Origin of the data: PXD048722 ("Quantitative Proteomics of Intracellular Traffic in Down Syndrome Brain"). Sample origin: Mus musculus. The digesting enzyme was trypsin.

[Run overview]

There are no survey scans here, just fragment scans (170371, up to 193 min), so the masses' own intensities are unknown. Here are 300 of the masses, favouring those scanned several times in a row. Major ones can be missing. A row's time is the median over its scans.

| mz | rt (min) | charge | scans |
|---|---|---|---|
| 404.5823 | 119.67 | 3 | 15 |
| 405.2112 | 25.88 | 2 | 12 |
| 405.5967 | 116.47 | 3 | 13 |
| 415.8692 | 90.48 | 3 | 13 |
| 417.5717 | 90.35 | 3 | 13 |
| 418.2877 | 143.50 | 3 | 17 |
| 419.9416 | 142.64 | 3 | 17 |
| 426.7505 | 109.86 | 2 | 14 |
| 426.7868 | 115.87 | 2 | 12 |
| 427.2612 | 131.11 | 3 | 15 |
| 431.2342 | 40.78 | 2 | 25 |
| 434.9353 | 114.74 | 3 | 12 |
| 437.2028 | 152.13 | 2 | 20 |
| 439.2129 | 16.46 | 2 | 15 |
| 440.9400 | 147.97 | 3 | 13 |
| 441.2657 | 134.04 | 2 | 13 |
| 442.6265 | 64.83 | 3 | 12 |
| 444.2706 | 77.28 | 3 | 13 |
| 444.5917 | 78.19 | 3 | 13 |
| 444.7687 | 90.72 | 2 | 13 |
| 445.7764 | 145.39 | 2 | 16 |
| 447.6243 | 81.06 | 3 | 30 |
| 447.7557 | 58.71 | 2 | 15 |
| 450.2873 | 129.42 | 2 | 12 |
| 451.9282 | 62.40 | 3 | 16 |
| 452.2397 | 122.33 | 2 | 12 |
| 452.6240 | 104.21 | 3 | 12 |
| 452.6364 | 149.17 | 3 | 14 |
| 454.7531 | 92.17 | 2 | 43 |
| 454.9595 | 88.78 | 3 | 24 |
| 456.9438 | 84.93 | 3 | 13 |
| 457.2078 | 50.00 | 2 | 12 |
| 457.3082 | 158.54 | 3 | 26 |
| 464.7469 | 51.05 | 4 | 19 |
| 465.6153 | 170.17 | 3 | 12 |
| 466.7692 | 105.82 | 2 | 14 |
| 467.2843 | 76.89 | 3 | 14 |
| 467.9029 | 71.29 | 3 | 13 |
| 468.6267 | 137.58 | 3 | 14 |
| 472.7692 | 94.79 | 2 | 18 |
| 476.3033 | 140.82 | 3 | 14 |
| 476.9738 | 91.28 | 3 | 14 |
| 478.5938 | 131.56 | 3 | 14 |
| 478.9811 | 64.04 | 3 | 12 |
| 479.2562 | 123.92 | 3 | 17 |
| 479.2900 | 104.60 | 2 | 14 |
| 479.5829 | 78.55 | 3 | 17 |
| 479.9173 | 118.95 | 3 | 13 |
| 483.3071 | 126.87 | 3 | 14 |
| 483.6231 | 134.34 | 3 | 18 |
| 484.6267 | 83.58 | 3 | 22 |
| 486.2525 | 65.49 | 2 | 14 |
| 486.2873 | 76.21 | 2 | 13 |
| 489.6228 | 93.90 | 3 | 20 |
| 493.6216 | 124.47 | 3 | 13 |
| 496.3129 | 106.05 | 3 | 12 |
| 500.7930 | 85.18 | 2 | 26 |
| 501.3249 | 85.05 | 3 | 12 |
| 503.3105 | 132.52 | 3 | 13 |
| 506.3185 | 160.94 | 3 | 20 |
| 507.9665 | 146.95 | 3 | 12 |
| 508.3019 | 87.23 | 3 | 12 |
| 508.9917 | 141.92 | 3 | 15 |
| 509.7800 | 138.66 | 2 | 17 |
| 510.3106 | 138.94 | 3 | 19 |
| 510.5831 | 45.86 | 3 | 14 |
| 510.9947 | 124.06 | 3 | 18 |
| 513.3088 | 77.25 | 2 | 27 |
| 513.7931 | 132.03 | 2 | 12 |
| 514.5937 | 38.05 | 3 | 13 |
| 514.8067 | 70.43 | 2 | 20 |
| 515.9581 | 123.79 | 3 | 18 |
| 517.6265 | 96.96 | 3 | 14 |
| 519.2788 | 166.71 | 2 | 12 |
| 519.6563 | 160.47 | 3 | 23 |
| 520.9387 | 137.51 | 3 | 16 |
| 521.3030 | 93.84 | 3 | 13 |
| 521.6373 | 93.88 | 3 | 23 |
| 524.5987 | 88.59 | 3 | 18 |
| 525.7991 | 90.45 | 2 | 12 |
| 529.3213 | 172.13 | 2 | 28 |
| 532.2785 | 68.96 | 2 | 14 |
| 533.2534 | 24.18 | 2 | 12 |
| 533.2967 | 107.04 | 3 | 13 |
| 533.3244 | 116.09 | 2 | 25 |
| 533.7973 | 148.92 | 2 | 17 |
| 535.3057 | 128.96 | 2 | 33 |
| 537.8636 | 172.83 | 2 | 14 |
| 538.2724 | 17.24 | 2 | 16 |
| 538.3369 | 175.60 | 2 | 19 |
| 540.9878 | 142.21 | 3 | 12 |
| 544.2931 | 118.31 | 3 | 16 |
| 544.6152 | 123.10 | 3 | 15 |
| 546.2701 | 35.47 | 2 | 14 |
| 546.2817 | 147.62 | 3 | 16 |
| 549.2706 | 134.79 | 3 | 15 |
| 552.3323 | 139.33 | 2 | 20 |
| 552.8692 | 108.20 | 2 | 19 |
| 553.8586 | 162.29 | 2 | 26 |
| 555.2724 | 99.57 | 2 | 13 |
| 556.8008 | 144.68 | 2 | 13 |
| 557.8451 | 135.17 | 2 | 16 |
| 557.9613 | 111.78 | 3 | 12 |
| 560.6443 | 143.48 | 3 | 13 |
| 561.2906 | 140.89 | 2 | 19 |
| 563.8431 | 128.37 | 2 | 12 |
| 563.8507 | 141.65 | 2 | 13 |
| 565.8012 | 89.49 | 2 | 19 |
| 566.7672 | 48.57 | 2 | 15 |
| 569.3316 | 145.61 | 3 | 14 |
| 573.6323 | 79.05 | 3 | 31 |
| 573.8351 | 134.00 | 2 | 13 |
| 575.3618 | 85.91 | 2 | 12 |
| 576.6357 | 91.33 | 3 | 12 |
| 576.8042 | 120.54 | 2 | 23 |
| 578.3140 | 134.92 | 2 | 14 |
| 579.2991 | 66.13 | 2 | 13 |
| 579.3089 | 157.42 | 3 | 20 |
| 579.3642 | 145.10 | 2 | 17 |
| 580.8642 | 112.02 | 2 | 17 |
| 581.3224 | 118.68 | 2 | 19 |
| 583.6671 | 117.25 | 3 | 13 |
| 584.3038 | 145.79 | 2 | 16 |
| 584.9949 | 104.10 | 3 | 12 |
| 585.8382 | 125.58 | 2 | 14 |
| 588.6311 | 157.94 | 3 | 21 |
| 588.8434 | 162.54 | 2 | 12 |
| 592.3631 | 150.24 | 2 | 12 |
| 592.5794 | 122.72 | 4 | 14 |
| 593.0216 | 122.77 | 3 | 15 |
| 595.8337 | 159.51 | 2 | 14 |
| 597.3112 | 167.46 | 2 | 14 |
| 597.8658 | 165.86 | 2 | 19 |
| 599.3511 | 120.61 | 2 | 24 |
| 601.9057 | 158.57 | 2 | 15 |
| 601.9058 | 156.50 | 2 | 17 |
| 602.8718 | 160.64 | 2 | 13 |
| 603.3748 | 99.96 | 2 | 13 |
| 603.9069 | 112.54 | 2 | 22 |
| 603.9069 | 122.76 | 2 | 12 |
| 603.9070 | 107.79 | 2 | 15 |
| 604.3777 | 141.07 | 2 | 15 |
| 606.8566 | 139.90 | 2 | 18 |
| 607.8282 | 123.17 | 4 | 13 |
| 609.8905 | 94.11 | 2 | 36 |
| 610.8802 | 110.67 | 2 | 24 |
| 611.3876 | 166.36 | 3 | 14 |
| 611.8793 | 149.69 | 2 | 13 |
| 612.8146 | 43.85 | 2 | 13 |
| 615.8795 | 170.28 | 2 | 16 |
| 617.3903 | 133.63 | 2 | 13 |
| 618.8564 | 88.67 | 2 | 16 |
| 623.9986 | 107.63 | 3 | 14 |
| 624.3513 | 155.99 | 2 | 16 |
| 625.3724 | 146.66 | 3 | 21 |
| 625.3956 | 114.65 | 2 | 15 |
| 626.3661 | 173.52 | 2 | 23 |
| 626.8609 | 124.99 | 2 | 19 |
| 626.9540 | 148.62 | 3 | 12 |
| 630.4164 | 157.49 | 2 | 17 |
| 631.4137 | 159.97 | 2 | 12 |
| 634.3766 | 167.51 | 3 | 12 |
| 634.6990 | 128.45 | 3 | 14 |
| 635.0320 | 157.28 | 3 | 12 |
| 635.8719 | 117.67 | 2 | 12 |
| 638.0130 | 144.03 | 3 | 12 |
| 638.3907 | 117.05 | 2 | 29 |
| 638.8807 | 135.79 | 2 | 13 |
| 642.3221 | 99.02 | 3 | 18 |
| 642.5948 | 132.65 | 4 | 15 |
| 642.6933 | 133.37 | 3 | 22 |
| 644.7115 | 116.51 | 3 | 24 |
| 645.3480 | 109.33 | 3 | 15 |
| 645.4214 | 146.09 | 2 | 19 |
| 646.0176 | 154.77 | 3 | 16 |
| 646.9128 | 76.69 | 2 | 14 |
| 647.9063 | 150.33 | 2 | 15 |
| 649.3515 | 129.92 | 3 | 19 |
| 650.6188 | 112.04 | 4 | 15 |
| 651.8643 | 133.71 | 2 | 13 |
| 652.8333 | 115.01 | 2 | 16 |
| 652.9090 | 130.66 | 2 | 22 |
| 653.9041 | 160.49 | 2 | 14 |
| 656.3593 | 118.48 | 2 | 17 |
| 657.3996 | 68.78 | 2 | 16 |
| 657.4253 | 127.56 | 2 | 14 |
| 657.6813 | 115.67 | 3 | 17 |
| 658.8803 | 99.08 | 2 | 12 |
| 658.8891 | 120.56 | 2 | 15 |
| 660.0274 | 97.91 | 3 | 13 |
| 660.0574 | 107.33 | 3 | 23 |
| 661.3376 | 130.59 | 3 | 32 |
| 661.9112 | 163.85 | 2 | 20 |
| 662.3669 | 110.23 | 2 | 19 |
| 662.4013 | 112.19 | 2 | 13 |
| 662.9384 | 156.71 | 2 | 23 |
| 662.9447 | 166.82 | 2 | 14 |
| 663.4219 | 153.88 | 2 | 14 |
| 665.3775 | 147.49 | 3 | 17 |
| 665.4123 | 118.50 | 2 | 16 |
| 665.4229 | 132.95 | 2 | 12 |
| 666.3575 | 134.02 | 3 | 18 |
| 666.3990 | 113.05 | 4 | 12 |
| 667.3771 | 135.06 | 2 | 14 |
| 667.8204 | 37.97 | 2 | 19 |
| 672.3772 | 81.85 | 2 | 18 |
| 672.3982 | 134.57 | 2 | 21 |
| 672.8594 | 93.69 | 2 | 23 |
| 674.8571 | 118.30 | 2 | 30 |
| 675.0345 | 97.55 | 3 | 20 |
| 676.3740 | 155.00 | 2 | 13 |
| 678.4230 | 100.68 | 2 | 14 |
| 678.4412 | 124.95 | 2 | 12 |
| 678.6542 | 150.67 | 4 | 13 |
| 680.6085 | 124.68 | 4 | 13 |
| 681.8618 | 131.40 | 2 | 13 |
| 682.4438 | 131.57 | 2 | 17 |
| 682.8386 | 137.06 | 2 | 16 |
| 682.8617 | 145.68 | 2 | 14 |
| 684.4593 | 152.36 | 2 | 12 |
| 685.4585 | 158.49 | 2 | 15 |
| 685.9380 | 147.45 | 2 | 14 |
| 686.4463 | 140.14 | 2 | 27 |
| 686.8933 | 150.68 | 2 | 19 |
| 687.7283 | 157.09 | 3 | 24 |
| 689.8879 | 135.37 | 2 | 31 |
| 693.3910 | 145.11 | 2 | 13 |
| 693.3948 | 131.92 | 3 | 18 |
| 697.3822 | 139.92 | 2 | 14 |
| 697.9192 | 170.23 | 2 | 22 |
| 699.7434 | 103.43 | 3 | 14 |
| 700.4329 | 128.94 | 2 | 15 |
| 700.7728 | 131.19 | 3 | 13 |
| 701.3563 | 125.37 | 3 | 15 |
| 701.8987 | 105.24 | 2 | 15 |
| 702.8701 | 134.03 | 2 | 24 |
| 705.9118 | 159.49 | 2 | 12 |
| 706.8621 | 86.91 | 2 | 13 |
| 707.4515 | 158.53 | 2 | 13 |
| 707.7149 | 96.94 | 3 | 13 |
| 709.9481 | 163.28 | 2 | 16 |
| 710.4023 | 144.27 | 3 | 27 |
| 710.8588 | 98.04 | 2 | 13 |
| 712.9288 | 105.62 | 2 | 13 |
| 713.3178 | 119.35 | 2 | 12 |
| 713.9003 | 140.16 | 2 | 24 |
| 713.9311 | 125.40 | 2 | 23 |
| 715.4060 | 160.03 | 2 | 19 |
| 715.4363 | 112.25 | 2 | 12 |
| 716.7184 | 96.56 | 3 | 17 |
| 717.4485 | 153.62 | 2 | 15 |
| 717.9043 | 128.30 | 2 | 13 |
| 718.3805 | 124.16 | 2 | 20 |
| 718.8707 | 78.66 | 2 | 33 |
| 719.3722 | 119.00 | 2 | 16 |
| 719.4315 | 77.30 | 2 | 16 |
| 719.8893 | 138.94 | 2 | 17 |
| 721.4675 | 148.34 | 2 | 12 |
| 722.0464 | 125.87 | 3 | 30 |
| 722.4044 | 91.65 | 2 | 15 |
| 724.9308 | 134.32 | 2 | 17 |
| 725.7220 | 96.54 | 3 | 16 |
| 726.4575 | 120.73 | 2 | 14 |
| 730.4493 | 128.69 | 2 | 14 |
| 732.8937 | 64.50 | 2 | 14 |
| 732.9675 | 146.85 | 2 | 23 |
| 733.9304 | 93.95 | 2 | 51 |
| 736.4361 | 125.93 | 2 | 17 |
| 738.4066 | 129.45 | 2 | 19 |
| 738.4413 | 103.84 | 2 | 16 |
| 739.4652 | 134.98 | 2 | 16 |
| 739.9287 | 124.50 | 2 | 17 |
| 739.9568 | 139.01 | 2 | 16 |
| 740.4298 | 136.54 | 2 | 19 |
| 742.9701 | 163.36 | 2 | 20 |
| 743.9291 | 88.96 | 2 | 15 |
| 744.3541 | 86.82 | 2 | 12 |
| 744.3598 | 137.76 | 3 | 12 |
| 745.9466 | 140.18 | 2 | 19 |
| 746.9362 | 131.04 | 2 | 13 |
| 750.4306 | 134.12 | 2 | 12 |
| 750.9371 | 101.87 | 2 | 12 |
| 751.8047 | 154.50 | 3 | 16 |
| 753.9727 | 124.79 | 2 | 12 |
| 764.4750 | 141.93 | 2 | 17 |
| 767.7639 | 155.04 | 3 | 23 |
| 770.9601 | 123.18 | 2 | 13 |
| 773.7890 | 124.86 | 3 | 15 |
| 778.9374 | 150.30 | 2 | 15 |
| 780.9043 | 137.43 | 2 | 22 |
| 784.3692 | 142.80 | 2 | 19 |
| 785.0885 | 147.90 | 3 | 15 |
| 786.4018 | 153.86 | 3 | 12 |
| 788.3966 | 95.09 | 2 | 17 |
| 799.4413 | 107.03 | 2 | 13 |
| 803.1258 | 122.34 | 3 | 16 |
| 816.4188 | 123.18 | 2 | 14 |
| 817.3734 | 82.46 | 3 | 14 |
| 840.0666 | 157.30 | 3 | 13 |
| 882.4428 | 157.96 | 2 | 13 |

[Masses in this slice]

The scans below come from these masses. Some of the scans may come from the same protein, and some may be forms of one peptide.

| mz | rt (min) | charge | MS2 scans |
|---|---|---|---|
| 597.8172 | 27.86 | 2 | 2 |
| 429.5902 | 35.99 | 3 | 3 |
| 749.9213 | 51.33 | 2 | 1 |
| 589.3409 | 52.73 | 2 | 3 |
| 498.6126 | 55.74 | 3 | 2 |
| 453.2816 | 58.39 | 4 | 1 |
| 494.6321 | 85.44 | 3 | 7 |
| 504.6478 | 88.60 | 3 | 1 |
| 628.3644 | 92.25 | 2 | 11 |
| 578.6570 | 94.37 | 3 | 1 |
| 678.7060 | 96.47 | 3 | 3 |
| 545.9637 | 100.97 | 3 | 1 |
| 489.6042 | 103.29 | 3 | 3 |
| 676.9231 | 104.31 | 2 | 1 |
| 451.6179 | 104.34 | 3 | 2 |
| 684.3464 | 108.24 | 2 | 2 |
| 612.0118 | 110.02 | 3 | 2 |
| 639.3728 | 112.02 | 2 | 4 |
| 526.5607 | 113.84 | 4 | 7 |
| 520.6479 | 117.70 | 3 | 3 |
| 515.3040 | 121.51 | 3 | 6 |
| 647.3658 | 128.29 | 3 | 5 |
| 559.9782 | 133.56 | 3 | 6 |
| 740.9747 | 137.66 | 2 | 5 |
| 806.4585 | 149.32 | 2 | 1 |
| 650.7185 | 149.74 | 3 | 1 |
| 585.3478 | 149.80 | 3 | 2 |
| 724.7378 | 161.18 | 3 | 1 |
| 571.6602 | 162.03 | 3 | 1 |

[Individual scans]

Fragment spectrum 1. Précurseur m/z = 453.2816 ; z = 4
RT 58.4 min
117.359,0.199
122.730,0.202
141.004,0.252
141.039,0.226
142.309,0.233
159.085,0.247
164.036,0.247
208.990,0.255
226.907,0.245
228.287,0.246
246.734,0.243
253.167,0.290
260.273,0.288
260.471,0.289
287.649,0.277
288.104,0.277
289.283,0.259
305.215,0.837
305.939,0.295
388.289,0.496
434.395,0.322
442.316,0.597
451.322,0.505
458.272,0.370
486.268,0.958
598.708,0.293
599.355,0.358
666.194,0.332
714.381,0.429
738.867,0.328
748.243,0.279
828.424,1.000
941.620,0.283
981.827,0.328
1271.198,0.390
Peptide call: LRSEIDNVK(+304.21)K(+304.21)
Probability: 99%
Competing matches: none
Protein: Keratin, type II cytoskeletal 1 (KRT1, P04264, Homo sapiens) (or a close relative), a common contaminant
Assigned peaks: {"b2-NH3": 253.167, "tag ion": 305.215, "y2++": 442.316, "y1": 451.322, "a4": 458.272, "b4": 486.268, "b5": 599.355, "b6": 714.381, "b7": 828.424}

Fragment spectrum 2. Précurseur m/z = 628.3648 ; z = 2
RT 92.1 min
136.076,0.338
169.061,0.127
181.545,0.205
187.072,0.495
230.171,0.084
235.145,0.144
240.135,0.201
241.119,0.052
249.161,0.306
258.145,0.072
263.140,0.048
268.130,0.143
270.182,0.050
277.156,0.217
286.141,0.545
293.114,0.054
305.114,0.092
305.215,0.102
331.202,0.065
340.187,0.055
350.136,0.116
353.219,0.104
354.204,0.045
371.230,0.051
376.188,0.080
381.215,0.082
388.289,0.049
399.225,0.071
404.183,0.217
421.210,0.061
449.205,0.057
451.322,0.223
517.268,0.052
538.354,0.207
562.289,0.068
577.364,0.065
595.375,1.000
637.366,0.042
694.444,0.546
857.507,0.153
Peptide call: EGVLYVGSK(+304.21)
Probability: 99%
Competing matches: none
Protein: Alpha-synuclein (Snca, O55042) (or a close relative)
Assigned peaks: {"imm. Y": 136.076, "b2-H2O": 169.061, "b2": 187.072, "internal YV-CO": 235.145, "internal LY-CO": 249.161, "a3": 258.145, "internal YV": 263.140, "b3-H2O": 268.130, "internal GVL": 270.182, "internal LY": 277.156, "b3": 286.141, "tag ion": 305.215, "a4": 371.230, "b4-H2O": 381.215, "b4": 399.225, "y1": 451.322, "y2": 538.354, "b5": 562.289, "y3-H2O": 577.364, "y3": 595.375, "y4": 694.444, "y5": 857.507}

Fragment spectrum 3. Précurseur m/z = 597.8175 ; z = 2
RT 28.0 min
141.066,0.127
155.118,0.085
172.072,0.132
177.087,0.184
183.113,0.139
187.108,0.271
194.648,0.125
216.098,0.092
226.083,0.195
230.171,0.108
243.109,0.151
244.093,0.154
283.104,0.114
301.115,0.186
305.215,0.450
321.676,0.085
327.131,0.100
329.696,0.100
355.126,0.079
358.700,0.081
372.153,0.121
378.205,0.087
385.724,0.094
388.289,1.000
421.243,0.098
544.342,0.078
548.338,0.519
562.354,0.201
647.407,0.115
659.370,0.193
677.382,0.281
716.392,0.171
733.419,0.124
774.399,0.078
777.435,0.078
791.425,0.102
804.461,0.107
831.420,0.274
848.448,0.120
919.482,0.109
Peptide call: AGNEK(+304.21)DVSA
Probability: 80%
Competing matches: none of these (confidence 20%)
Protein: Hsp90 co-chaperone Cdc37 (Cdc37, Q61081), if the peptide is right
Assigned peaks: {"y2": 177.087, "b3-NH3": 226.083, "b3": 243.109, "tag ion": 305.215, "b4-NH3": 355.126, "b4": 372.153, "b5": 804.461, "b6": 919.482}

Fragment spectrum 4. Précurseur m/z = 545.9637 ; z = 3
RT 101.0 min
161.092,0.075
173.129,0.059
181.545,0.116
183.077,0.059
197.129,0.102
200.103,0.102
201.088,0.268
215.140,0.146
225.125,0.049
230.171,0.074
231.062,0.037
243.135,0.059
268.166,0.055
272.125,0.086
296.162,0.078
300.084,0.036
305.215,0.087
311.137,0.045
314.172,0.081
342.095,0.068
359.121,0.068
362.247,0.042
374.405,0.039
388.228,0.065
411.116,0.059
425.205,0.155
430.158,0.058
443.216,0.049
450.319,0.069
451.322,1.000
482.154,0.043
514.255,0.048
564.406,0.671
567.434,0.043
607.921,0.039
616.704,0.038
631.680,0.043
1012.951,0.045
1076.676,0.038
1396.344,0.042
Peptide call: ELAEAQDDSILK(+304.21)
Probability: 99%
Competing matches: none
Protein: ATP synthase F(0) complex subunit e, mitochondrial (Atp5me, Q06185)
Assigned peaks: {"internal AE-H2O": 183.077, "internal AQ": 200.103, "internal AE": 201.088, "a2": 215.140, "b2-H2O": 225.125, "internal DD": 231.062, "b2": 243.135, "internal AEA": 272.125, "b3-H2O": 296.162, "tag ion": 305.215, "b3": 314.172, "internal QDD": 359.121, "b4-H2O": 425.205, "internal AQDD": 430.158, "b4": 443.216, "y1": 451.322, "b5": 514.255, "y2": 564.406}

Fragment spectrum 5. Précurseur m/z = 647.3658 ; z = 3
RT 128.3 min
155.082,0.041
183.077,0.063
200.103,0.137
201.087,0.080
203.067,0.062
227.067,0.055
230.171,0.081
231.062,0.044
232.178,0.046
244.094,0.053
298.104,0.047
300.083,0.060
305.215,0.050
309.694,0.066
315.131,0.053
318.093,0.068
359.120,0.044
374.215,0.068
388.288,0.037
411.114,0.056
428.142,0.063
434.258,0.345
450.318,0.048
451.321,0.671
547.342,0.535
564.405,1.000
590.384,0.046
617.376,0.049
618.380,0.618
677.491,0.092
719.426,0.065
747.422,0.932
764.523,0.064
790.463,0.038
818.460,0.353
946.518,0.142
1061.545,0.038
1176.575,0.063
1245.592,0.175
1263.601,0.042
Relative to scan 4, the neutral mass is about 304.21 Da heavier. Shared peaks include that scan's y1 and y2. Moved by the same mass: scan 4's b2 to 547.342, b3 to 618.380, b4 to 747.422, b5 to 818.460.
Peptide call: (+304.21)-ELAEAQDDSILK(+304.21)
Probability: 99%
Competing matches: none
Protein: ATP synthase F(0) complex subunit e, mitochondrial (Atp5me, Q06185)
Assigned peaks: {"internal AE-H2O": 183.077, "internal AQ": 200.103, "internal AE": 201.087, "internal DS": 203.067, "internal DD": 231.062, "internal QD": 244.094, "internal DDS-H2O": 300.083, "tag ion": 305.215, "internal AQD": 315.131, "internal DDS": 318.093, "internal QDD": 359.120, "b1": 434.258, "y1": 451.321, "b2": 547.342, "y2": 564.405, "a3": 590.384, "b3": 618.380, "y3": 677.491, "a4": 719.426, "b4": 747.422, "y4": 764.523, "a5": 790.463, "b5": 818.460, "b6": 946.518, "b7": 1061.545, "b8": 1176.575, "b9-H2O": 1245.592, "b9": 1263.601}

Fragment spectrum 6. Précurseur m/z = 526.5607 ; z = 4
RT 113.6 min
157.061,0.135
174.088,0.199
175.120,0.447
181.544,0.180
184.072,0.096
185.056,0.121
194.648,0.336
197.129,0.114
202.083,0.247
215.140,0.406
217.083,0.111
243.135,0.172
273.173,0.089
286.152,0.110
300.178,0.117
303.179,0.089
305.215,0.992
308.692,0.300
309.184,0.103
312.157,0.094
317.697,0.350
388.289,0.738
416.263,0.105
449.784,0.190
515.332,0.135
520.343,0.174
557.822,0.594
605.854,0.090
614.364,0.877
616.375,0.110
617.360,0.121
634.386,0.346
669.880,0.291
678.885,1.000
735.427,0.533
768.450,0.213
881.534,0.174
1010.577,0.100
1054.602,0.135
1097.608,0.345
Peptide call: NSK(+304.21)IEISELNRVIQR
Probability: 99%
Competing matches: none
Protein: Keratin, type II cytoskeletal 1 (KRT1, P04264, Homo sapiens) (or a close relative), a common contaminant
Assigned peaks: {"a2": 174.088, "y1": 175.120, "b2-H2O": 184.072, "b2-NH3": 185.056, "b2": 202.083, "internal IE-CO": 215.140, "internal SE": 217.083, "internal IE": 243.135, "y2-NH3": 286.152, "y2": 303.179, "tag ion": 305.215, "b3-H2O++": 308.692, "b3-NH3++": 309.184, "b3++": 317.697, "y3": 416.263, "y7++": 449.784, "y4": 515.332, "internal SK(+304.21)": 520.343, "y9++": 557.822, "y10-NH3++": 605.854, "y10++": 614.364, "b3-H2O": 616.375, "b3-NH3": 617.360, "b3": 634.386, "y11-H2O++": 669.880, "y11++": 678.885, "y12++": 735.427, "y6-NH3": 768.450, "y7-NH3": 881.534, "y8-NH3": 1010.577, "y9-NH3": 1097.608}

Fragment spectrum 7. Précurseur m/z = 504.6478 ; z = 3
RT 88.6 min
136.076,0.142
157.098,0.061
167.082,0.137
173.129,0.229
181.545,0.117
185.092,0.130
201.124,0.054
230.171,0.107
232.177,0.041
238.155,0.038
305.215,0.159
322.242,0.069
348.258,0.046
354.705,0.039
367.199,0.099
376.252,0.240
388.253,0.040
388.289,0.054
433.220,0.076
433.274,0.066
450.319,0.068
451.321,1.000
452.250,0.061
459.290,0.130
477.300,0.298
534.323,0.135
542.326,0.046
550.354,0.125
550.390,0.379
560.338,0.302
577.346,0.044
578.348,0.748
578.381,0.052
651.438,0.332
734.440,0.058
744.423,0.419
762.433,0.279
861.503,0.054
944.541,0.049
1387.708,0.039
Peptide call: (+304.21)-ATTPSVTVK(+304.21)
Probability: 99%
Competing matches: none
Protein: E3 ubiquitin-protein ligase HECW1 (Hecw1, Q8K4P8)
Assigned peaks: {"internal PS-CO": 157.098, "internal PS-H2O": 167.082, "internal VT-CO": 173.129, "internal PS": 185.092, "internal VT": 201.124, "tag ion": 305.215, "a1": 348.258, "b1": 376.252, "y1": 451.321, "b2-H2O": 459.290, "b2": 477.300, "a3": 550.354, "y2": 550.390, "b3-H2O": 560.338, "b3": 578.348, "y3": 651.438, "a5": 734.440, "b5-H2O": 744.423, "b5": 762.433, "b6": 861.503, "b7-H2O": 944.541}

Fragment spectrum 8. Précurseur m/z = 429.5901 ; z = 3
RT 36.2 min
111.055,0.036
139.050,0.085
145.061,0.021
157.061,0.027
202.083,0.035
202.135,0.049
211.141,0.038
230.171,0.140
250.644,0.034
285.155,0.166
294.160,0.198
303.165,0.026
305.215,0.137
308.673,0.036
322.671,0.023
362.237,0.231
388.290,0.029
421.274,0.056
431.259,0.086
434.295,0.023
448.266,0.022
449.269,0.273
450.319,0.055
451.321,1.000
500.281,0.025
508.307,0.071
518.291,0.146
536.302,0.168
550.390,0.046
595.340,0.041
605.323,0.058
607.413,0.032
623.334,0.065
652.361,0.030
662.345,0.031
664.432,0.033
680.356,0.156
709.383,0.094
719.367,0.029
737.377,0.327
Peptide call: (+304.21)-GSSSGGVK(+304.21)
Probability: 99%
Competing matches: none
Protein: Keratin, type II cytoskeletal 1 (KRT1, P04264, Homo sapiens) (or a close relative), a common contaminant
Assigned peaks: {"internal SG": 145.061, "internal SGG": 202.083, "tag ion": 305.215, "b1": 362.237, "a2": 421.274, "b2-H2O": 431.259, "y1-NH3": 434.295, "b2": 449.269, "y1": 451.321, "a3": 508.307, "b3-H2O": 518.291, "b3": 536.302, "y2": 550.390, "a4": 595.340, "b4-H2O": 605.323, "y3": 607.413, "b4": 623.334, "a5": 652.361, "b5-H2O": 662.345, "y4": 664.432, "b5": 680.356, "a6": 709.383, "b6-H2O": 719.367, "b6": 737.377}

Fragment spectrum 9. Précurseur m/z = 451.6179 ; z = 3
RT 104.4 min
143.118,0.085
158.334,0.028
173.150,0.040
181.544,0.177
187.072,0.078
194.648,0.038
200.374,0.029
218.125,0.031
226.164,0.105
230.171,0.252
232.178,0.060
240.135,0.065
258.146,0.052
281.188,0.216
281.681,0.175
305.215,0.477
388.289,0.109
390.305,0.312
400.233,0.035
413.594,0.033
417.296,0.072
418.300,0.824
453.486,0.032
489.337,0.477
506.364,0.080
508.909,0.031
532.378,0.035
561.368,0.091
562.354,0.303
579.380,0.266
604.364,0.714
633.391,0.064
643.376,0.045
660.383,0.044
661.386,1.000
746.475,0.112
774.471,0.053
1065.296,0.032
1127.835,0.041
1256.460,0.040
Peptide call: (+304.21)-LADGLQK(+304.21)
Probability: 99%
Competing matches: none
Protein: Junction plakoglobin (Jup, Q02257)
Assigned peaks: {"internal AD": 187.072, "y1++": 226.164, "y2-NH3++": 281.681, "tag ion": 305.215, "a1": 390.305, "b1": 418.300, "b2": 489.337, "y2-H2O": 561.368, "y2-NH3": 562.354, "y2": 579.380, "b3": 604.364, "a4": 633.391, "b4-H2O": 643.376, "b4": 661.386, "a5": 746.475, "b5": 774.471}

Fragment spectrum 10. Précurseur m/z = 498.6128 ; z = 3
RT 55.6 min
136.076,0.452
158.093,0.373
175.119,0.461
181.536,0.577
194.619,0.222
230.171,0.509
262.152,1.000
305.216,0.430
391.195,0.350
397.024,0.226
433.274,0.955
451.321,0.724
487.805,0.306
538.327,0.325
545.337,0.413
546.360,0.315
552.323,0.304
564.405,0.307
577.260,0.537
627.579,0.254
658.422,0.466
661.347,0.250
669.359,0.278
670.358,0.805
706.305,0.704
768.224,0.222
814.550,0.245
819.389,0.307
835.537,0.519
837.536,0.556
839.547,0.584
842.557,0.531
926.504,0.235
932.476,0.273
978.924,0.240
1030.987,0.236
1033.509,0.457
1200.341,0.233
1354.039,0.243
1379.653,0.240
Peptide call: (+304.21)-RTLLEGEESR
Probability: 99%
Competing matches: none
Protein: Keratin, type II cytoskeletal 1 (KRT1, P04264, Homo sapiens) (or a close relative), a common contaminant
Assigned peaks: {"y1-NH3": 158.093, "y1": 175.119, "y2": 262.152, "tag ion": 305.216, "y3": 391.195, "b6++": 487.805, "b2-NH3": 545.337, "b7++": 552.323, "y5": 577.260, "b3-NH3": 658.422, "y6": 706.305, "y7": 819.389, "y8": 932.476, "y9": 1033.509}

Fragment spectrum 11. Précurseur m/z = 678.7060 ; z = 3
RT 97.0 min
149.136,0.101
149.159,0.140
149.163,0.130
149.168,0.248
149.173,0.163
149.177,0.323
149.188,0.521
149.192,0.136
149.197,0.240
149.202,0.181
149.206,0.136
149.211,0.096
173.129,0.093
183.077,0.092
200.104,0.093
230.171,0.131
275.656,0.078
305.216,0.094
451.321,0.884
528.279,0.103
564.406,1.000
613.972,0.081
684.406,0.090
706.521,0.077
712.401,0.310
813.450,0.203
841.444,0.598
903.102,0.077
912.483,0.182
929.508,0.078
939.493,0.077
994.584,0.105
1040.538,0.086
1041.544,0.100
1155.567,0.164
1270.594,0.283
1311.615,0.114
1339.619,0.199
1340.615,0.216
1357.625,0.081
Against scan 5, this peptide measures about 94.02 Da heavier. Recurring here: that scan's y1 and y2. Moved by the same mass: scan 5's b1 to 528.279 (b4 here), b3 to 712.401 (b6 here), b4 to 841.444 (b7 here), b5 to 912.483 (b8 here), b6 to 1040.538 (b9 here).
Peptide call: IERELAEAQDDSILK(+304.21)
Probability: 99%
Competing matches: none
Protein: ATP synthase F(0) complex subunit e, mitochondrial (Atp5me, Q06185)
Assigned peaks: {"internal AQ": 200.104, "tag ion": 305.216, "y1": 451.321, "b4": 528.279, "y2": 564.406, "a6": 684.406, "b6": 712.401, "a7": 813.450, "b7": 841.444, "b8": 912.483, "y6": 994.584, "b9": 1040.538, "b9 13C": 1041.544, "b10": 1155.567, "b11": 1270.594, "b12-H2O": 1339.619, "b12-H2O 13C": 1340.615, "b12": 1357.625}

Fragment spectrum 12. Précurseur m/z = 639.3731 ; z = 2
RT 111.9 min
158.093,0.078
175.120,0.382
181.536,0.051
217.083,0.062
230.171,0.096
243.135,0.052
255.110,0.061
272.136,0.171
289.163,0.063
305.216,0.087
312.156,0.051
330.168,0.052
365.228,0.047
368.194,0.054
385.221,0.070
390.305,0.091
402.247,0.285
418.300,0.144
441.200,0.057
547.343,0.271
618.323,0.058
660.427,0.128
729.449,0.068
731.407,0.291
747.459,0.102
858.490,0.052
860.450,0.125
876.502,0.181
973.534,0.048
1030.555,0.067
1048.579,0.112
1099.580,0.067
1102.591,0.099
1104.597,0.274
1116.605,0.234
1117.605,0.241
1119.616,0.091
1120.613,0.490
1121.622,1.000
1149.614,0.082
Peptide call: (+304.21)-IEISELNR
Probability: 99%
Competing matches: none
Protein: Keratin, type II cytoskeletal 1 (KRT1, P04264, Homo sapiens) (or a close relative), a common contaminant
Assigned peaks: {"y1-NH3": 158.093, "y1": 175.120, "internal SE": 217.083, "internal EI": 243.135, "y2-NH3": 272.136, "y2": 289.163, "tag ion": 305.216, "internal EIS-H2O": 312.156, "internal EIS": 330.168, "y3-NH3": 385.221, "a1": 390.305, "y3": 402.247, "b1": 418.300, "b2": 547.343, "y5": 618.323, "b3": 660.427, "b4-H2O": 729.449, "y6": 731.407, "b4": 747.459, "b5-H2O": 858.490, "y7": 860.450, "b5": 876.502}

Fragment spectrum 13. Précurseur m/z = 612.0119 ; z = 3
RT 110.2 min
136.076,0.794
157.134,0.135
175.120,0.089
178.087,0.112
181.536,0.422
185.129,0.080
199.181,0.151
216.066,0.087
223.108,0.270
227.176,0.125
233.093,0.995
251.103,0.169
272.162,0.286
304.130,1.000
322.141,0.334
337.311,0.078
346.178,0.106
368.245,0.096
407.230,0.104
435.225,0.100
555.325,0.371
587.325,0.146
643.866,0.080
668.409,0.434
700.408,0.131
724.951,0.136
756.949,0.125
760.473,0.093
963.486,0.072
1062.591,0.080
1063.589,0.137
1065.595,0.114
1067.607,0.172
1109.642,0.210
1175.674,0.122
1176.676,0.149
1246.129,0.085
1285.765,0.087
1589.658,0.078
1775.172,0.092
Peptide call: YSALIIGM(+15.99)AYGAK(+304.21)R
Probability: 99%
Competing matches: none
Protein: ATP synthase F(0) complex subunit e, mitochondrial (Atp5me, Q06185)
Assigned peaks: {"imm. Y": 136.076, "internal AL-CO": 157.134, "y1": 175.120, "internal AL": 185.129, "internal LI-CO": 199.181, "a2": 223.108, "internal LI": 227.176, "b2-H2O": 233.093, "b2": 251.103, "internal SAL": 272.162, "b3-H2O": 304.130, "b3": 322.141, "y4++": 368.245, "a4": 407.230, "b4": 435.225, "y8-CH4SO++": 555.325, "y8++": 587.325, "y9++": 643.866, "y10-CH4SO++": 668.409, "y10++": 700.408, "y11-CH4SO++": 724.951, "y11++": 756.949, "y8-CH4SO": 1109.642}

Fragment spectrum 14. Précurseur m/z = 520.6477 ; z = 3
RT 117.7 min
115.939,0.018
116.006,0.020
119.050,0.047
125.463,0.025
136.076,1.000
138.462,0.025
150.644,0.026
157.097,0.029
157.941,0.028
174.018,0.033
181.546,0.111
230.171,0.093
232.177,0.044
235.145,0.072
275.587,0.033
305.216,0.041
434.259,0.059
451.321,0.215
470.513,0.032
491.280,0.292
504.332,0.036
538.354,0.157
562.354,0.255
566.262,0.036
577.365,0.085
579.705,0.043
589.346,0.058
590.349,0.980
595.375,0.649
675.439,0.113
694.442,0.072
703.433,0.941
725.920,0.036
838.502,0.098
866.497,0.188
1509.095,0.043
Compared with scan 2, this peptide measures about 304.21 Da heavier. Recurring here: that scan's y1, y2, y3 and y4. Shifted by that mass: scan 2's b2 to 491.280, b3 to 590.349, b4 to 703.433, b5 to 866.497.
Peptide call: (+304.21)-EGVLYVGSK(+304.21)
Probability: 99%
Competing matches: none
Protein: Alpha-synuclein (Snca, O55042) (or a close relative)
Assigned peaks: {"imm. Y": 136.076, "internal GV": 157.097, "tag ion": 305.216, "b1": 434.259, "y1": 451.321, "b2": 491.280, "y2": 538.354, "a3": 562.354, "y3-H2O": 577.365, "b3": 590.349, "y3": 595.375, "a4": 675.439, "y4": 694.442, "b4": 703.433, "a5": 838.502, "b5": 866.497}

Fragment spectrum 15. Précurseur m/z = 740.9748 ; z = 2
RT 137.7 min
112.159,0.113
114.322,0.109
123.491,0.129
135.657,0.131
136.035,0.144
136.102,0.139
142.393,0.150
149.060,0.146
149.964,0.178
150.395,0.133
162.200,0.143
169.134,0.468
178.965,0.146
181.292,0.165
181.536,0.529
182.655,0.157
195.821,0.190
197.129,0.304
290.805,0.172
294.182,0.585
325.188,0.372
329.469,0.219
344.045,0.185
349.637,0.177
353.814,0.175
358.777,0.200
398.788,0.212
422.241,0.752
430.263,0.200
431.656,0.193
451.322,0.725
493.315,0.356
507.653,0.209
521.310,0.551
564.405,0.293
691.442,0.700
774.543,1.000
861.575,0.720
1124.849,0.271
Peptide call: VPPVQVSPLIK(+304.21)
Probability: 99%
Competing matches: none
Protein: ATP synthase F(0) complex subunit e, mitochondrial (Atp5me, Q06185)
Assigned peaks: {"a2": 169.134, "b2": 197.129, "b3": 294.182, "internal PVQ": 325.188, "internal PPVQ": 422.241, "y1": 451.322, "a5": 493.315, "b5": 521.310, "y2": 564.405, "y10++": 691.442, "y4": 774.543, "y5": 861.575}

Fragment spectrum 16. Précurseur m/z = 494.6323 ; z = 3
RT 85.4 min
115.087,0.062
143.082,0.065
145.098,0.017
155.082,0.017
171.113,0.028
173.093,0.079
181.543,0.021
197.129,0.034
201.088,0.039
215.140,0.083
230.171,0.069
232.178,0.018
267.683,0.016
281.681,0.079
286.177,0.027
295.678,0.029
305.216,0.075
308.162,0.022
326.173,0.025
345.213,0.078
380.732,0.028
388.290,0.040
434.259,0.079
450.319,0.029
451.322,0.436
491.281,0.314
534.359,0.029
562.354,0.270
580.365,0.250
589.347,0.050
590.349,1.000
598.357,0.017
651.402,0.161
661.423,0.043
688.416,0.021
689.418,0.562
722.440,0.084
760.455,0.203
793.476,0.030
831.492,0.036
Peptide call: (+304.21)-EGVVAAAEK(+304.21)
Probability: 99%
Competing matches: none
Protein: Alpha-synuclein (Snca, O55042) (or a close relative)
Assigned peaks: {"internal AA-CO": 115.087, "internal AA": 143.082, "internal VA": 171.113, "internal AE-CO": 173.093, "internal AE": 201.088, "y2-H2O++": 281.681, "tag ion": 305.216, "b1": 434.259, "y1": 451.322, "b2": 491.281, "a3": 562.354, "y2": 580.365, "b3": 590.349, "y3": 651.402, "a4": 661.423, "b4": 689.418, "y4": 722.440, "b5": 760.455, "y5": 793.476, "b6": 831.492}

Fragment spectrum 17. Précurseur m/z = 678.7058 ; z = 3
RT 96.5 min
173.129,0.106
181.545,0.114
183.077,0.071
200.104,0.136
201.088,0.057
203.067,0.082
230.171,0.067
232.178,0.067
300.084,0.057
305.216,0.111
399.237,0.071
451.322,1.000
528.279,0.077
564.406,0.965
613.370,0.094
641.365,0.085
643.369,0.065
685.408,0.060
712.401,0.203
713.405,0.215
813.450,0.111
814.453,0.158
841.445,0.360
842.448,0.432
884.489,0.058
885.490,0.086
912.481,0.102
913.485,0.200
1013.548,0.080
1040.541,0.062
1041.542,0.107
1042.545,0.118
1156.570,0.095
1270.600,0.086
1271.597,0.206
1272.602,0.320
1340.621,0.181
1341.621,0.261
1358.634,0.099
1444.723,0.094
The same precursor as scan 11 and at about the same time. Recurring here: that scan's b4, b6, b7, b8, b9, b11, y1 and y2.
Peptide call: IERELAEAQDDSILK(+304.21)
Probability: 99%
Competing matches: none
Protein: ATP synthase F(0) complex subunit e, mitochondrial (Atp5me, Q06185)
Assigned peaks: {"internal AE-H2O": 183.077, "internal AQ": 200.104, "internal AE": 201.088, "internal DS": 203.067, "tag ion": 305.216, "b3": 399.237, "y1": 451.322, "b4": 528.279, "y2": 564.406, "a5": 613.370, "b5": 641.365, "b6": 712.401, "a7": 813.450, "b7": 841.445, "a8": 884.489, "b8": 912.481, "b9": 1040.541, "b11": 1270.600}

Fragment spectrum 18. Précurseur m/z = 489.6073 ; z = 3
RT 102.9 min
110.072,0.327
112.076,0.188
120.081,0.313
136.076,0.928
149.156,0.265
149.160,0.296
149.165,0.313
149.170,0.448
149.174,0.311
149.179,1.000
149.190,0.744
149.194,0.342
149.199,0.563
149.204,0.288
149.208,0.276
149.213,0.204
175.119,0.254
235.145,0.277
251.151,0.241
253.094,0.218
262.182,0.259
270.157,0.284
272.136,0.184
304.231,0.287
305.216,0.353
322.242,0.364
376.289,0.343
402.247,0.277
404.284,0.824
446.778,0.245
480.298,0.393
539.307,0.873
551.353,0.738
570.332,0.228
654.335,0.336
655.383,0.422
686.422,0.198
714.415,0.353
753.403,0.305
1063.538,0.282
Peptide call: (+304.21)-VFYVDHINR
Probability: 99%
Competing matches: none
Protein: E3 ubiquitin-protein ligase HECW1 (Hecw1, Q8K4P8)
Assigned peaks: {"imm. H": 110.072, "imm. F": 120.081, "imm. Y": 136.076, "y1": 175.119, "internal HI": 251.151, "internal DH": 253.094, "y4++": 270.157, "y2-NH3": 272.136, "tag ion": 305.216, "a1": 376.289, "y3": 402.247, "b1": 404.284, "y4": 539.307, "b2": 551.353, "y5": 654.335, "a3": 686.422, "b3": 714.415, "y6": 753.403, "y8": 1063.538}

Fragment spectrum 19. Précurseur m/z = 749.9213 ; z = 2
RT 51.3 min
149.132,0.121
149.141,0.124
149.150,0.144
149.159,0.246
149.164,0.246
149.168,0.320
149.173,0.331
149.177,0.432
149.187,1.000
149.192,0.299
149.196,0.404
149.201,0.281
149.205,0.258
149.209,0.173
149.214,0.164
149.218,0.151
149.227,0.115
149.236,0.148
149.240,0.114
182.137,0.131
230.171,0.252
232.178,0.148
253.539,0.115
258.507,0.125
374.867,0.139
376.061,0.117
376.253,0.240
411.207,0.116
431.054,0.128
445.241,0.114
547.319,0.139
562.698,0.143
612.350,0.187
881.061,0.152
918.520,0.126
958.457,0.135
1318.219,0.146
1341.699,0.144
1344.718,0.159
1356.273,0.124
Peptide call: (+304.21)-AGNEK(+304.21)DVSA
Probability: 90%
Competing matches: none
Protein: Hsp90 co-chaperone Cdc37 (Cdc37, Q61081)
Assigned peaks: {"b1": 376.253, "b3": 547.319, "b6++": 612.350}

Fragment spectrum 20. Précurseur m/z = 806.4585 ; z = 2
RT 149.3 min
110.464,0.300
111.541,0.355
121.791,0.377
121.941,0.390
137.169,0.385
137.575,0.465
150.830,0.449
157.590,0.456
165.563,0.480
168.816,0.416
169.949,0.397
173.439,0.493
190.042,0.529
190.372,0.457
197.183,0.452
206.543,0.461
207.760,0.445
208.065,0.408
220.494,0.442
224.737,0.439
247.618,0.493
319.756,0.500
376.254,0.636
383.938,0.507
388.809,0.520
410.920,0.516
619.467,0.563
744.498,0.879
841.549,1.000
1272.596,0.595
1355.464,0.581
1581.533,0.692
Peptide call: no confident match

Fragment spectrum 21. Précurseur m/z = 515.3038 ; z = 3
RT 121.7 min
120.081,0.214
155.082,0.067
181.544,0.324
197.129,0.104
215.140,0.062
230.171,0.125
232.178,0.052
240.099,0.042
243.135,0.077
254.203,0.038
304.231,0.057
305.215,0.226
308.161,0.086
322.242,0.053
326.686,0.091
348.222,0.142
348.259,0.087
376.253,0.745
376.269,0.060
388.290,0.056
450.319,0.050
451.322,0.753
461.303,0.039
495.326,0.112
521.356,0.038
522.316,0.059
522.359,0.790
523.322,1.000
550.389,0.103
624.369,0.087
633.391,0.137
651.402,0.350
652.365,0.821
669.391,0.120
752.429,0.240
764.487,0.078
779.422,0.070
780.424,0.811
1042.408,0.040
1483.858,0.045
Peptide call: (+304.21)-AFEQLEAK(+304.21)
Probability: 99%
Competing matches: none
Protein: Outer kinetochore KNL1 complex subunit ZWINT (Zwint, Q9CQU5)
Assigned peaks: {"imm. F": 120.081, "internal LE-CO": 215.140, "internal LE": 243.135, "tag ion": 305.215, "a1": 348.259, "b1": 376.253, "y1": 451.322, "a2": 495.326, "y2": 522.359, "b2": 523.322, "a3": 624.369, "y3-H2O": 633.391, "y3": 651.402, "b3": 652.365, "a4": 752.429, "y4": 764.487, "b4": 780.424}

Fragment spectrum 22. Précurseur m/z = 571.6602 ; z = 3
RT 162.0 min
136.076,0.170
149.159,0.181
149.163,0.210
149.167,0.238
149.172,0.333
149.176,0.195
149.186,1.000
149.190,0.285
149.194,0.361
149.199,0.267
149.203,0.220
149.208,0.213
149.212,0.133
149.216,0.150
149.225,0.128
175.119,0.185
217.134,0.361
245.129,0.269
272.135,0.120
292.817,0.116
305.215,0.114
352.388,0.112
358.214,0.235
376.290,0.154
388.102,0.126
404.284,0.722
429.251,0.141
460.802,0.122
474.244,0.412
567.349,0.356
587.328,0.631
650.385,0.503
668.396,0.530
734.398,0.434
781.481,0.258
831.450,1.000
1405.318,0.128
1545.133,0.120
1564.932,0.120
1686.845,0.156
Peptide call: (+304.21)-VYTLTPFLANNR
Probability: 99%
Competing matches: none
Protein: Beta-arrestin-1 (Arrb1, Q8BWG8)
Assigned peaks: {"imm. Y": 136.076, "y1": 175.119, "internal PF-CO": 217.134, "internal PF": 245.129, "y2-NH3": 272.135, "tag ion": 305.215, "internal PFL": 358.214, "a1": 376.290, "b1": 404.284, "internal PFLA": 429.251, "y4": 474.244, "b2": 567.349, "y5": 587.328, "b3-H2O": 650.385, "b3": 668.396, "y6": 734.398, "b4": 781.481, "y7": 831.450}

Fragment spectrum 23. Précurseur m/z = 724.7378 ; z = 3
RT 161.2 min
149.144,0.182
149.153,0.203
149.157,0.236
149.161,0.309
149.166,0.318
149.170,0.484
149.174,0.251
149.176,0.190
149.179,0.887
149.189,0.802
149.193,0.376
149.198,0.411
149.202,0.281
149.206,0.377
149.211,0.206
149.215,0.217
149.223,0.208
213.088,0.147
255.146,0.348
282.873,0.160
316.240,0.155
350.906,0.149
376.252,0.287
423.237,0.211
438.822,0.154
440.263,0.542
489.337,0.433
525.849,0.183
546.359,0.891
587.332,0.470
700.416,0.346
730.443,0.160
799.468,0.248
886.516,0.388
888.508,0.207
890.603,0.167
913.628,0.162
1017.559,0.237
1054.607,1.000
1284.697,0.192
Peptide call: (+304.21)-ALGPSSAETPASVLFPAPR
Probability: 99%
Competing matches: none
Protein: General receptor for phosphoinositides 1-associated scaffold protein (Tamalin, Q9JJA9)
Assigned peaks: {"y2-NH3": 255.146, "b1": 376.252, "y4-NH3": 423.237, "y4": 440.263, "b2": 489.337, "b3": 546.359, "y5": 587.332, "y6": 700.416, "b5": 730.443, "y8": 886.516, "b7": 888.508, "b8": 1017.559, "y10": 1054.607, "y12": 1284.697}

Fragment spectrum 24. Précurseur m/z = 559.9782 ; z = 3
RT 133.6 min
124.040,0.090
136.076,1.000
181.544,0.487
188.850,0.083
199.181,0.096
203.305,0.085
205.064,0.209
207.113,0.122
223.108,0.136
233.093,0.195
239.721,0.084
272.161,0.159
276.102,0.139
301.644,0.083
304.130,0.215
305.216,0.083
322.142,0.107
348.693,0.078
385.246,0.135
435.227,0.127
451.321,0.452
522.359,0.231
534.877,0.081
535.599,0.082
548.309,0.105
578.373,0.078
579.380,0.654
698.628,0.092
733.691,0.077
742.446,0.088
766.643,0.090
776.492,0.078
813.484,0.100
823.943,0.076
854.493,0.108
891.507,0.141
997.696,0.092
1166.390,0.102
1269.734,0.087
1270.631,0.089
Peptide call: YSALIIGM(+15.99)AYGAK(+304.21)
Probability: 99%
Competing matches: none
Protein: ATP synthase F(0) complex subunit e, mitochondrial (Atp5me, Q06185)
Assigned peaks: {"imm. Y": 136.076, "internal GM(+15.99)": 205.064, "a2": 223.108, "b2-H2O": 233.093, "internal SAL": 272.161, "internal GM(+15.99)A": 276.102, "b3-H2O": 304.130, "tag ion": 305.216, "b3": 322.142, "internal SALI": 385.246, "b4": 435.227, "y1": 451.321, "y2": 522.359, "b5": 548.309, "y3": 579.380, "y4": 742.446, "y5": 813.484}

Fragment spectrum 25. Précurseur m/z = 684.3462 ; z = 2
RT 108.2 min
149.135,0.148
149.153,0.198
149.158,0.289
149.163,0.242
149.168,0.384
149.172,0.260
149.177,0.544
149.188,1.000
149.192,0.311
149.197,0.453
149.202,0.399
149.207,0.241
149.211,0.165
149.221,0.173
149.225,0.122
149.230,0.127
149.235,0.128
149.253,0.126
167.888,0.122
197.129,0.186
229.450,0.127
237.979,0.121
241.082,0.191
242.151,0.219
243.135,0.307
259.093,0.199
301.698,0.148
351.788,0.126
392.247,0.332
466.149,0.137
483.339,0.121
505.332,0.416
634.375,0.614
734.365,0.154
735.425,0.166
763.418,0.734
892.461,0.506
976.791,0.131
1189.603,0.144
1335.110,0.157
Peptide call: (+304.21)-SLEEEESQL
Probability: 65%
Competing matches: none of these (confidence 35%)
Protein: General receptor for phosphoinositides 1-associated scaffold protein (Tamalin, Q9JJA9), if the peptide is right
Assigned peaks: {"y2-H2O": 242.151, "y2-NH3": 243.135, "b1": 392.247, "b2": 505.332, "b3": 634.375, "a4": 735.425, "b4": 763.418, "b5": 892.461}

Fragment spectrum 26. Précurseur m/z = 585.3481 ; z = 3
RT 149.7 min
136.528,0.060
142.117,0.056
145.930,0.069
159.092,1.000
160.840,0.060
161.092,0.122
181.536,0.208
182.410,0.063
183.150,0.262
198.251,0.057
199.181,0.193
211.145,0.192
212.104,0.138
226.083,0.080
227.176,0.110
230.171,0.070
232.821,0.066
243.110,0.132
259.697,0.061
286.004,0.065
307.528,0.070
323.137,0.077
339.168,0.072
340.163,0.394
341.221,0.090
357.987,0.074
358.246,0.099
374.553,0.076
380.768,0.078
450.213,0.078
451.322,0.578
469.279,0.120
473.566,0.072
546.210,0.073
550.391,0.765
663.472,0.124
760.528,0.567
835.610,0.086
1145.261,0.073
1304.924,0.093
Peptide call: LLNQPNQWPLVK(+304.21)
Probability: 99%
Competing matches: none
Protein: Junction plakoglobin (Jup, Q02257)
Assigned peaks: {"imm. W": 159.092, "internal PL-CO": 183.150, "a2": 199.181, "internal PL": 211.145, "internal PN": 212.104, "b2": 227.176, "internal NQ": 243.110, "internal NQP": 340.163, "b3": 341.221, "y4++": 380.768, "y1": 451.322, "b4": 469.279, "y2": 550.391, "y3": 663.472, "y4": 760.528}

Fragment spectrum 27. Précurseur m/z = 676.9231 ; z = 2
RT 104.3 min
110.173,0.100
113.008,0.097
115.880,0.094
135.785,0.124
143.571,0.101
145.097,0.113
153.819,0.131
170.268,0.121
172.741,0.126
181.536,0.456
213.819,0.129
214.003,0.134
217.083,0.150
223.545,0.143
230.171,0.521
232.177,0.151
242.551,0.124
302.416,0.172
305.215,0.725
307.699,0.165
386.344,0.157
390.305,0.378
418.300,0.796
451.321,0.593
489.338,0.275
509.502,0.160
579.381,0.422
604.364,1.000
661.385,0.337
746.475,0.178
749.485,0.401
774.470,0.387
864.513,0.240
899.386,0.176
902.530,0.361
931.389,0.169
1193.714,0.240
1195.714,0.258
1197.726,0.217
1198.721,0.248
Same neutral mass as scan 9, in a different charge state and at about the same time. Recurring here: that scan's b1, b2, b3, b4, b5 and y2.
Peptide call: (+304.21)-LADGLQK(+304.21)
Probability: 98%
Competing matches: none
Protein: Junction plakoglobin (Jup, Q02257)
Assigned peaks: {"tag ion": 305.215, "a1": 390.305, "b1": 418.300, "y1": 451.321, "b2": 489.338, "y2": 579.381, "b3": 604.364, "b4": 661.385, "a5": 746.475, "y4": 749.485, "b5": 774.470, "y5": 864.513, "b6": 902.530}

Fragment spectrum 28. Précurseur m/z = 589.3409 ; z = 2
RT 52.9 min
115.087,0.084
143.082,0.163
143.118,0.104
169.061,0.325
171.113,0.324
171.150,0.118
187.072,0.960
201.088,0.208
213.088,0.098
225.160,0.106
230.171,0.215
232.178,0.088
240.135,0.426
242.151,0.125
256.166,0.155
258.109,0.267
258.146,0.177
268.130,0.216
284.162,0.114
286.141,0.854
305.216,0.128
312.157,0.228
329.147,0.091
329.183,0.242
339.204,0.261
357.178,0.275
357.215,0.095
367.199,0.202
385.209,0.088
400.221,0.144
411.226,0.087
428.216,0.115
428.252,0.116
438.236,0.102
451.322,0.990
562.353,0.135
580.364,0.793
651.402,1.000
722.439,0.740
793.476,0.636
Relative to scan 16, this peptide measures about 304.21 Da lighter. Shared peaks include scan 16's y1, y2, y3, y4 and y5. Moved by the same mass: scan 16's b2 to 187.072, b3 to 286.141, b4 to 385.209.
Peptide call: EGVVAAAEK(+304.21)
Probability: 99%
Competing matches: none
Protein: Alpha-synuclein (Snca, O55042) (or a close relative)
Assigned peaks: {"internal AA-CO": 115.087, "internal AA": 143.082, "internal VA-CO": 143.118, "b2-H2O": 169.061, "internal VA": 171.113, "b2": 187.072, "internal AE": 201.088, "internal VAA": 242.151, "internal GVV": 256.166, "a3": 258.146, "b3-H2O": 268.130, "b3": 286.141, "tag ion": 305.216, "a4": 357.215, "b4-H2O": 367.199, "b4": 385.209, "b5-H2O": 438.236, "y1": 451.322, "y2-H2O": 562.353, "y2": 580.364, "y3": 651.402, "y4": 722.439, "y5": 793.476}

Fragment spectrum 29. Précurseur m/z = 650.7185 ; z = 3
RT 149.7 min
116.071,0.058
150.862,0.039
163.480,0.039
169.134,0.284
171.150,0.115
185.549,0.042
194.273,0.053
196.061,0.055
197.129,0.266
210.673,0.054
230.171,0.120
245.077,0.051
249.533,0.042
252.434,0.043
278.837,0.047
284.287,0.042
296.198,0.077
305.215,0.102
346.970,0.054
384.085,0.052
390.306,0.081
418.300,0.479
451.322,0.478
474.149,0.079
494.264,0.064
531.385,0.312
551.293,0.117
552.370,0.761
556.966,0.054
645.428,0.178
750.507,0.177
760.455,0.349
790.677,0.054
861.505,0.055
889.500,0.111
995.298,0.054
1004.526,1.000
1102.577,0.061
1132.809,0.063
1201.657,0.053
Peptide call: (+304.21)-LLNDEDPVVVTK(+304.21)
Probability: 99%
Competing matches: none
Protein: Junction plakoglobin (Jup, Q02257)
Assigned peaks: {"internal PV-CO": 169.134, "internal PV": 197.129, "internal DE": 245.077, "internal PVV": 296.198, "tag ion": 305.215, "a1": 390.306, "b1": 418.300, "y1": 451.322, "internal NDED": 474.149, "b2": 531.385, "y2": 552.370, "b3": 645.428, "y4": 750.507, "b4": 760.455, "a5": 861.505, "b5": 889.500, "b6": 1004.526}

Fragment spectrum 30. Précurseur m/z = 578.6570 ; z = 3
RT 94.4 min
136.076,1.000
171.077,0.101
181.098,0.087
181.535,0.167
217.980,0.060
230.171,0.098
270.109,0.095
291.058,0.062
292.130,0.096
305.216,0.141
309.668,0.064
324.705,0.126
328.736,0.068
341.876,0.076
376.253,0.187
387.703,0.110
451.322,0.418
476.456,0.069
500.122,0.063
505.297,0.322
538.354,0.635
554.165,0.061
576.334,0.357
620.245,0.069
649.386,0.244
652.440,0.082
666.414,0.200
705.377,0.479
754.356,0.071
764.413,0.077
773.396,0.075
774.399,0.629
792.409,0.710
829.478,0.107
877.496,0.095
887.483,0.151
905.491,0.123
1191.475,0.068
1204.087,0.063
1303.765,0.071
Peptide call: (+304.21)-AEAESLYQSK(+304.21)
Probability: 99%
Competing matches: none
Protein: Keratin, type II cytoskeletal 1 (KRT1, P04264, Homo sapiens) (or a close relative), a common contaminant
Assigned peaks: {"imm. Y": 136.076, "internal YQ": 292.130, "tag ion": 305.216, "y3-H2O++": 324.705, "b1": 376.253, "y1": 451.322, "b2": 505.297, "y2": 538.354, "b3": 576.334, "y3-NH3": 649.386, "y3": 666.414, "b4": 705.377, "a5": 764.413, "b5-H2O": 774.399, "b5": 792.409, "y4": 829.478, "a6": 877.496, "b6-H2O": 887.483, "b6": 905.491}

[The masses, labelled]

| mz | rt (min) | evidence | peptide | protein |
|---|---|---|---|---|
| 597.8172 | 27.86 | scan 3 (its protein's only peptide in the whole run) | AGNEK(+304.21)DVSA (uncertain) | Cdc37, if the peptide is right (rests on one peptide) |
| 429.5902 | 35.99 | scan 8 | (+304.21)-GSSSGGVK(+304.21) | KRT1 of Homo sapiens (or a close relative), a contaminant |
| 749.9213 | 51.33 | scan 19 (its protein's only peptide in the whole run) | (+304.21)-AGNEK(+304.21)DVSA | Cdc37 (rests on one peptide) |
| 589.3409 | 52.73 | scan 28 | EGVVAAAEK(+304.21) | Snca (or a close relative) |
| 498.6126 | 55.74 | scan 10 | (+304.21)-RTLLEGEESR | KRT1 of Homo sapiens (or a close relative), a contaminant |
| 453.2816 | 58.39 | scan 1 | LRSEIDNVK(+304.21)K(+304.21) | KRT1 of Homo sapiens (or a close relative), a contaminant |
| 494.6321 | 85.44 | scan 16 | (+304.21)-EGVVAAAEK(+304.21) | Snca (or a close relative) |
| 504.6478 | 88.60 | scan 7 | (+304.21)-ATTPSVTVK(+304.21) | Hecw1 |
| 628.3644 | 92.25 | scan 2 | EGVLYVGSK(+304.21) | Snca (or a close relative) |
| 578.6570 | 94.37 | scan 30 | (+304.21)-AEAESLYQSK(+304.21) | KRT1 of Homo sapiens (or a close relative), a contaminant |
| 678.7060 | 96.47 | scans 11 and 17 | IERELAEAQDDSILK(+304.21) | Atp5me |
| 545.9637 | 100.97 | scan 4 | ELAEAQDDSILK(+304.21) | Atp5me |
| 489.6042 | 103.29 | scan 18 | (+304.21)-VFYVDHINR | Hecw1 |
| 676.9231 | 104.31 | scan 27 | (+304.21)-LADGLQK(+304.21) | Jup |
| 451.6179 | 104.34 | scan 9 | (+304.21)-LADGLQK(+304.21) | Jup |
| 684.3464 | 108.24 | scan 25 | (+304.21)-SLEEEESQL (uncertain) | Tamalin, if the peptide is right |
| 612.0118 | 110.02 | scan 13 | YSALIIGM(+15.99)AYGAK(+304.21)R | Atp5me |
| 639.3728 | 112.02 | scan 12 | (+304.21)-IEISELNR | KRT1 of Homo sapiens (or a close relative), a contaminant |
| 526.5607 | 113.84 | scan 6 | NSK(+304.21)IEISELNRVIQR | KRT1 of Homo sapiens (or a close relative), a contaminant |
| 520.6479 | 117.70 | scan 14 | (+304.21)-EGVLYVGSK(+304.21) | Snca (or a close relative) |
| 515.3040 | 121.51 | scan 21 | (+304.21)-AFEQLEAK(+304.21) | Zwint |
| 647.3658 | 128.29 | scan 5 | (+304.21)-ELAEAQDDSILK(+304.21) | Atp5me |
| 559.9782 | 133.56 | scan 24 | YSALIIGM(+15.99)AYGAK(+304.21) | Atp5me |
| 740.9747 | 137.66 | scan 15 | VPPVQVSPLIK(+304.21) | Atp5me |
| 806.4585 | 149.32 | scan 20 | not assigned | - |
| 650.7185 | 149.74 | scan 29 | (+304.21)-LLNDEDPVVVTK(+304.21) | Jup |
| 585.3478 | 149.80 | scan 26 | LLNQPNQWPLVK(+304.21) | Jup |
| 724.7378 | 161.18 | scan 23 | (+304.21)-ALGPSSAETPASVLFPAPR | Tamalin |
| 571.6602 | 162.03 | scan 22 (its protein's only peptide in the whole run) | (+304.21)-VYTLTPFLANNR | Arrb1 (rests on one peptide) |

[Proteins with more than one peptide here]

- Scans 1, 6, 8, 10, 12 and 30: 6 peptides of Keratin, type II cytoskeletal 1 (KRT1, P04264, Homo sapiens), a common contaminant. These scans cover residues 367-376, 393-417, 483-492 and 617-624 of its 644 residues.
- Scans 2, 14, 16 and 28: 2 peptides of Alpha-synuclein (Snca, O55042). These scans cover residues 13-21 and 35-43 of its 140 residues. Each could also come from a close relative.
- Scans 4, 5, 11, 13, 15, 17 and 24: 5 peptides of ATP synthase F(0) complex subunit e, mitochondrial (Atp5me, Q06185). These scans cover residues 2-12, 16-29 and 57-71 of its 71 residues.
- Scans 7 and 18: 2 peptides of E3 ubiquitin-protein ligase HECW1 (Hecw1, Q8K4P8). These scans cover residues 172-180 and 842-850 of its 1604 residues.
- Scans 9, 26, 27 and 29: 3 peptides of Junction plakoglobin (Jup, Q02257). These scans cover residues 150-161, 266-272 and 488-499 of its 745 residues.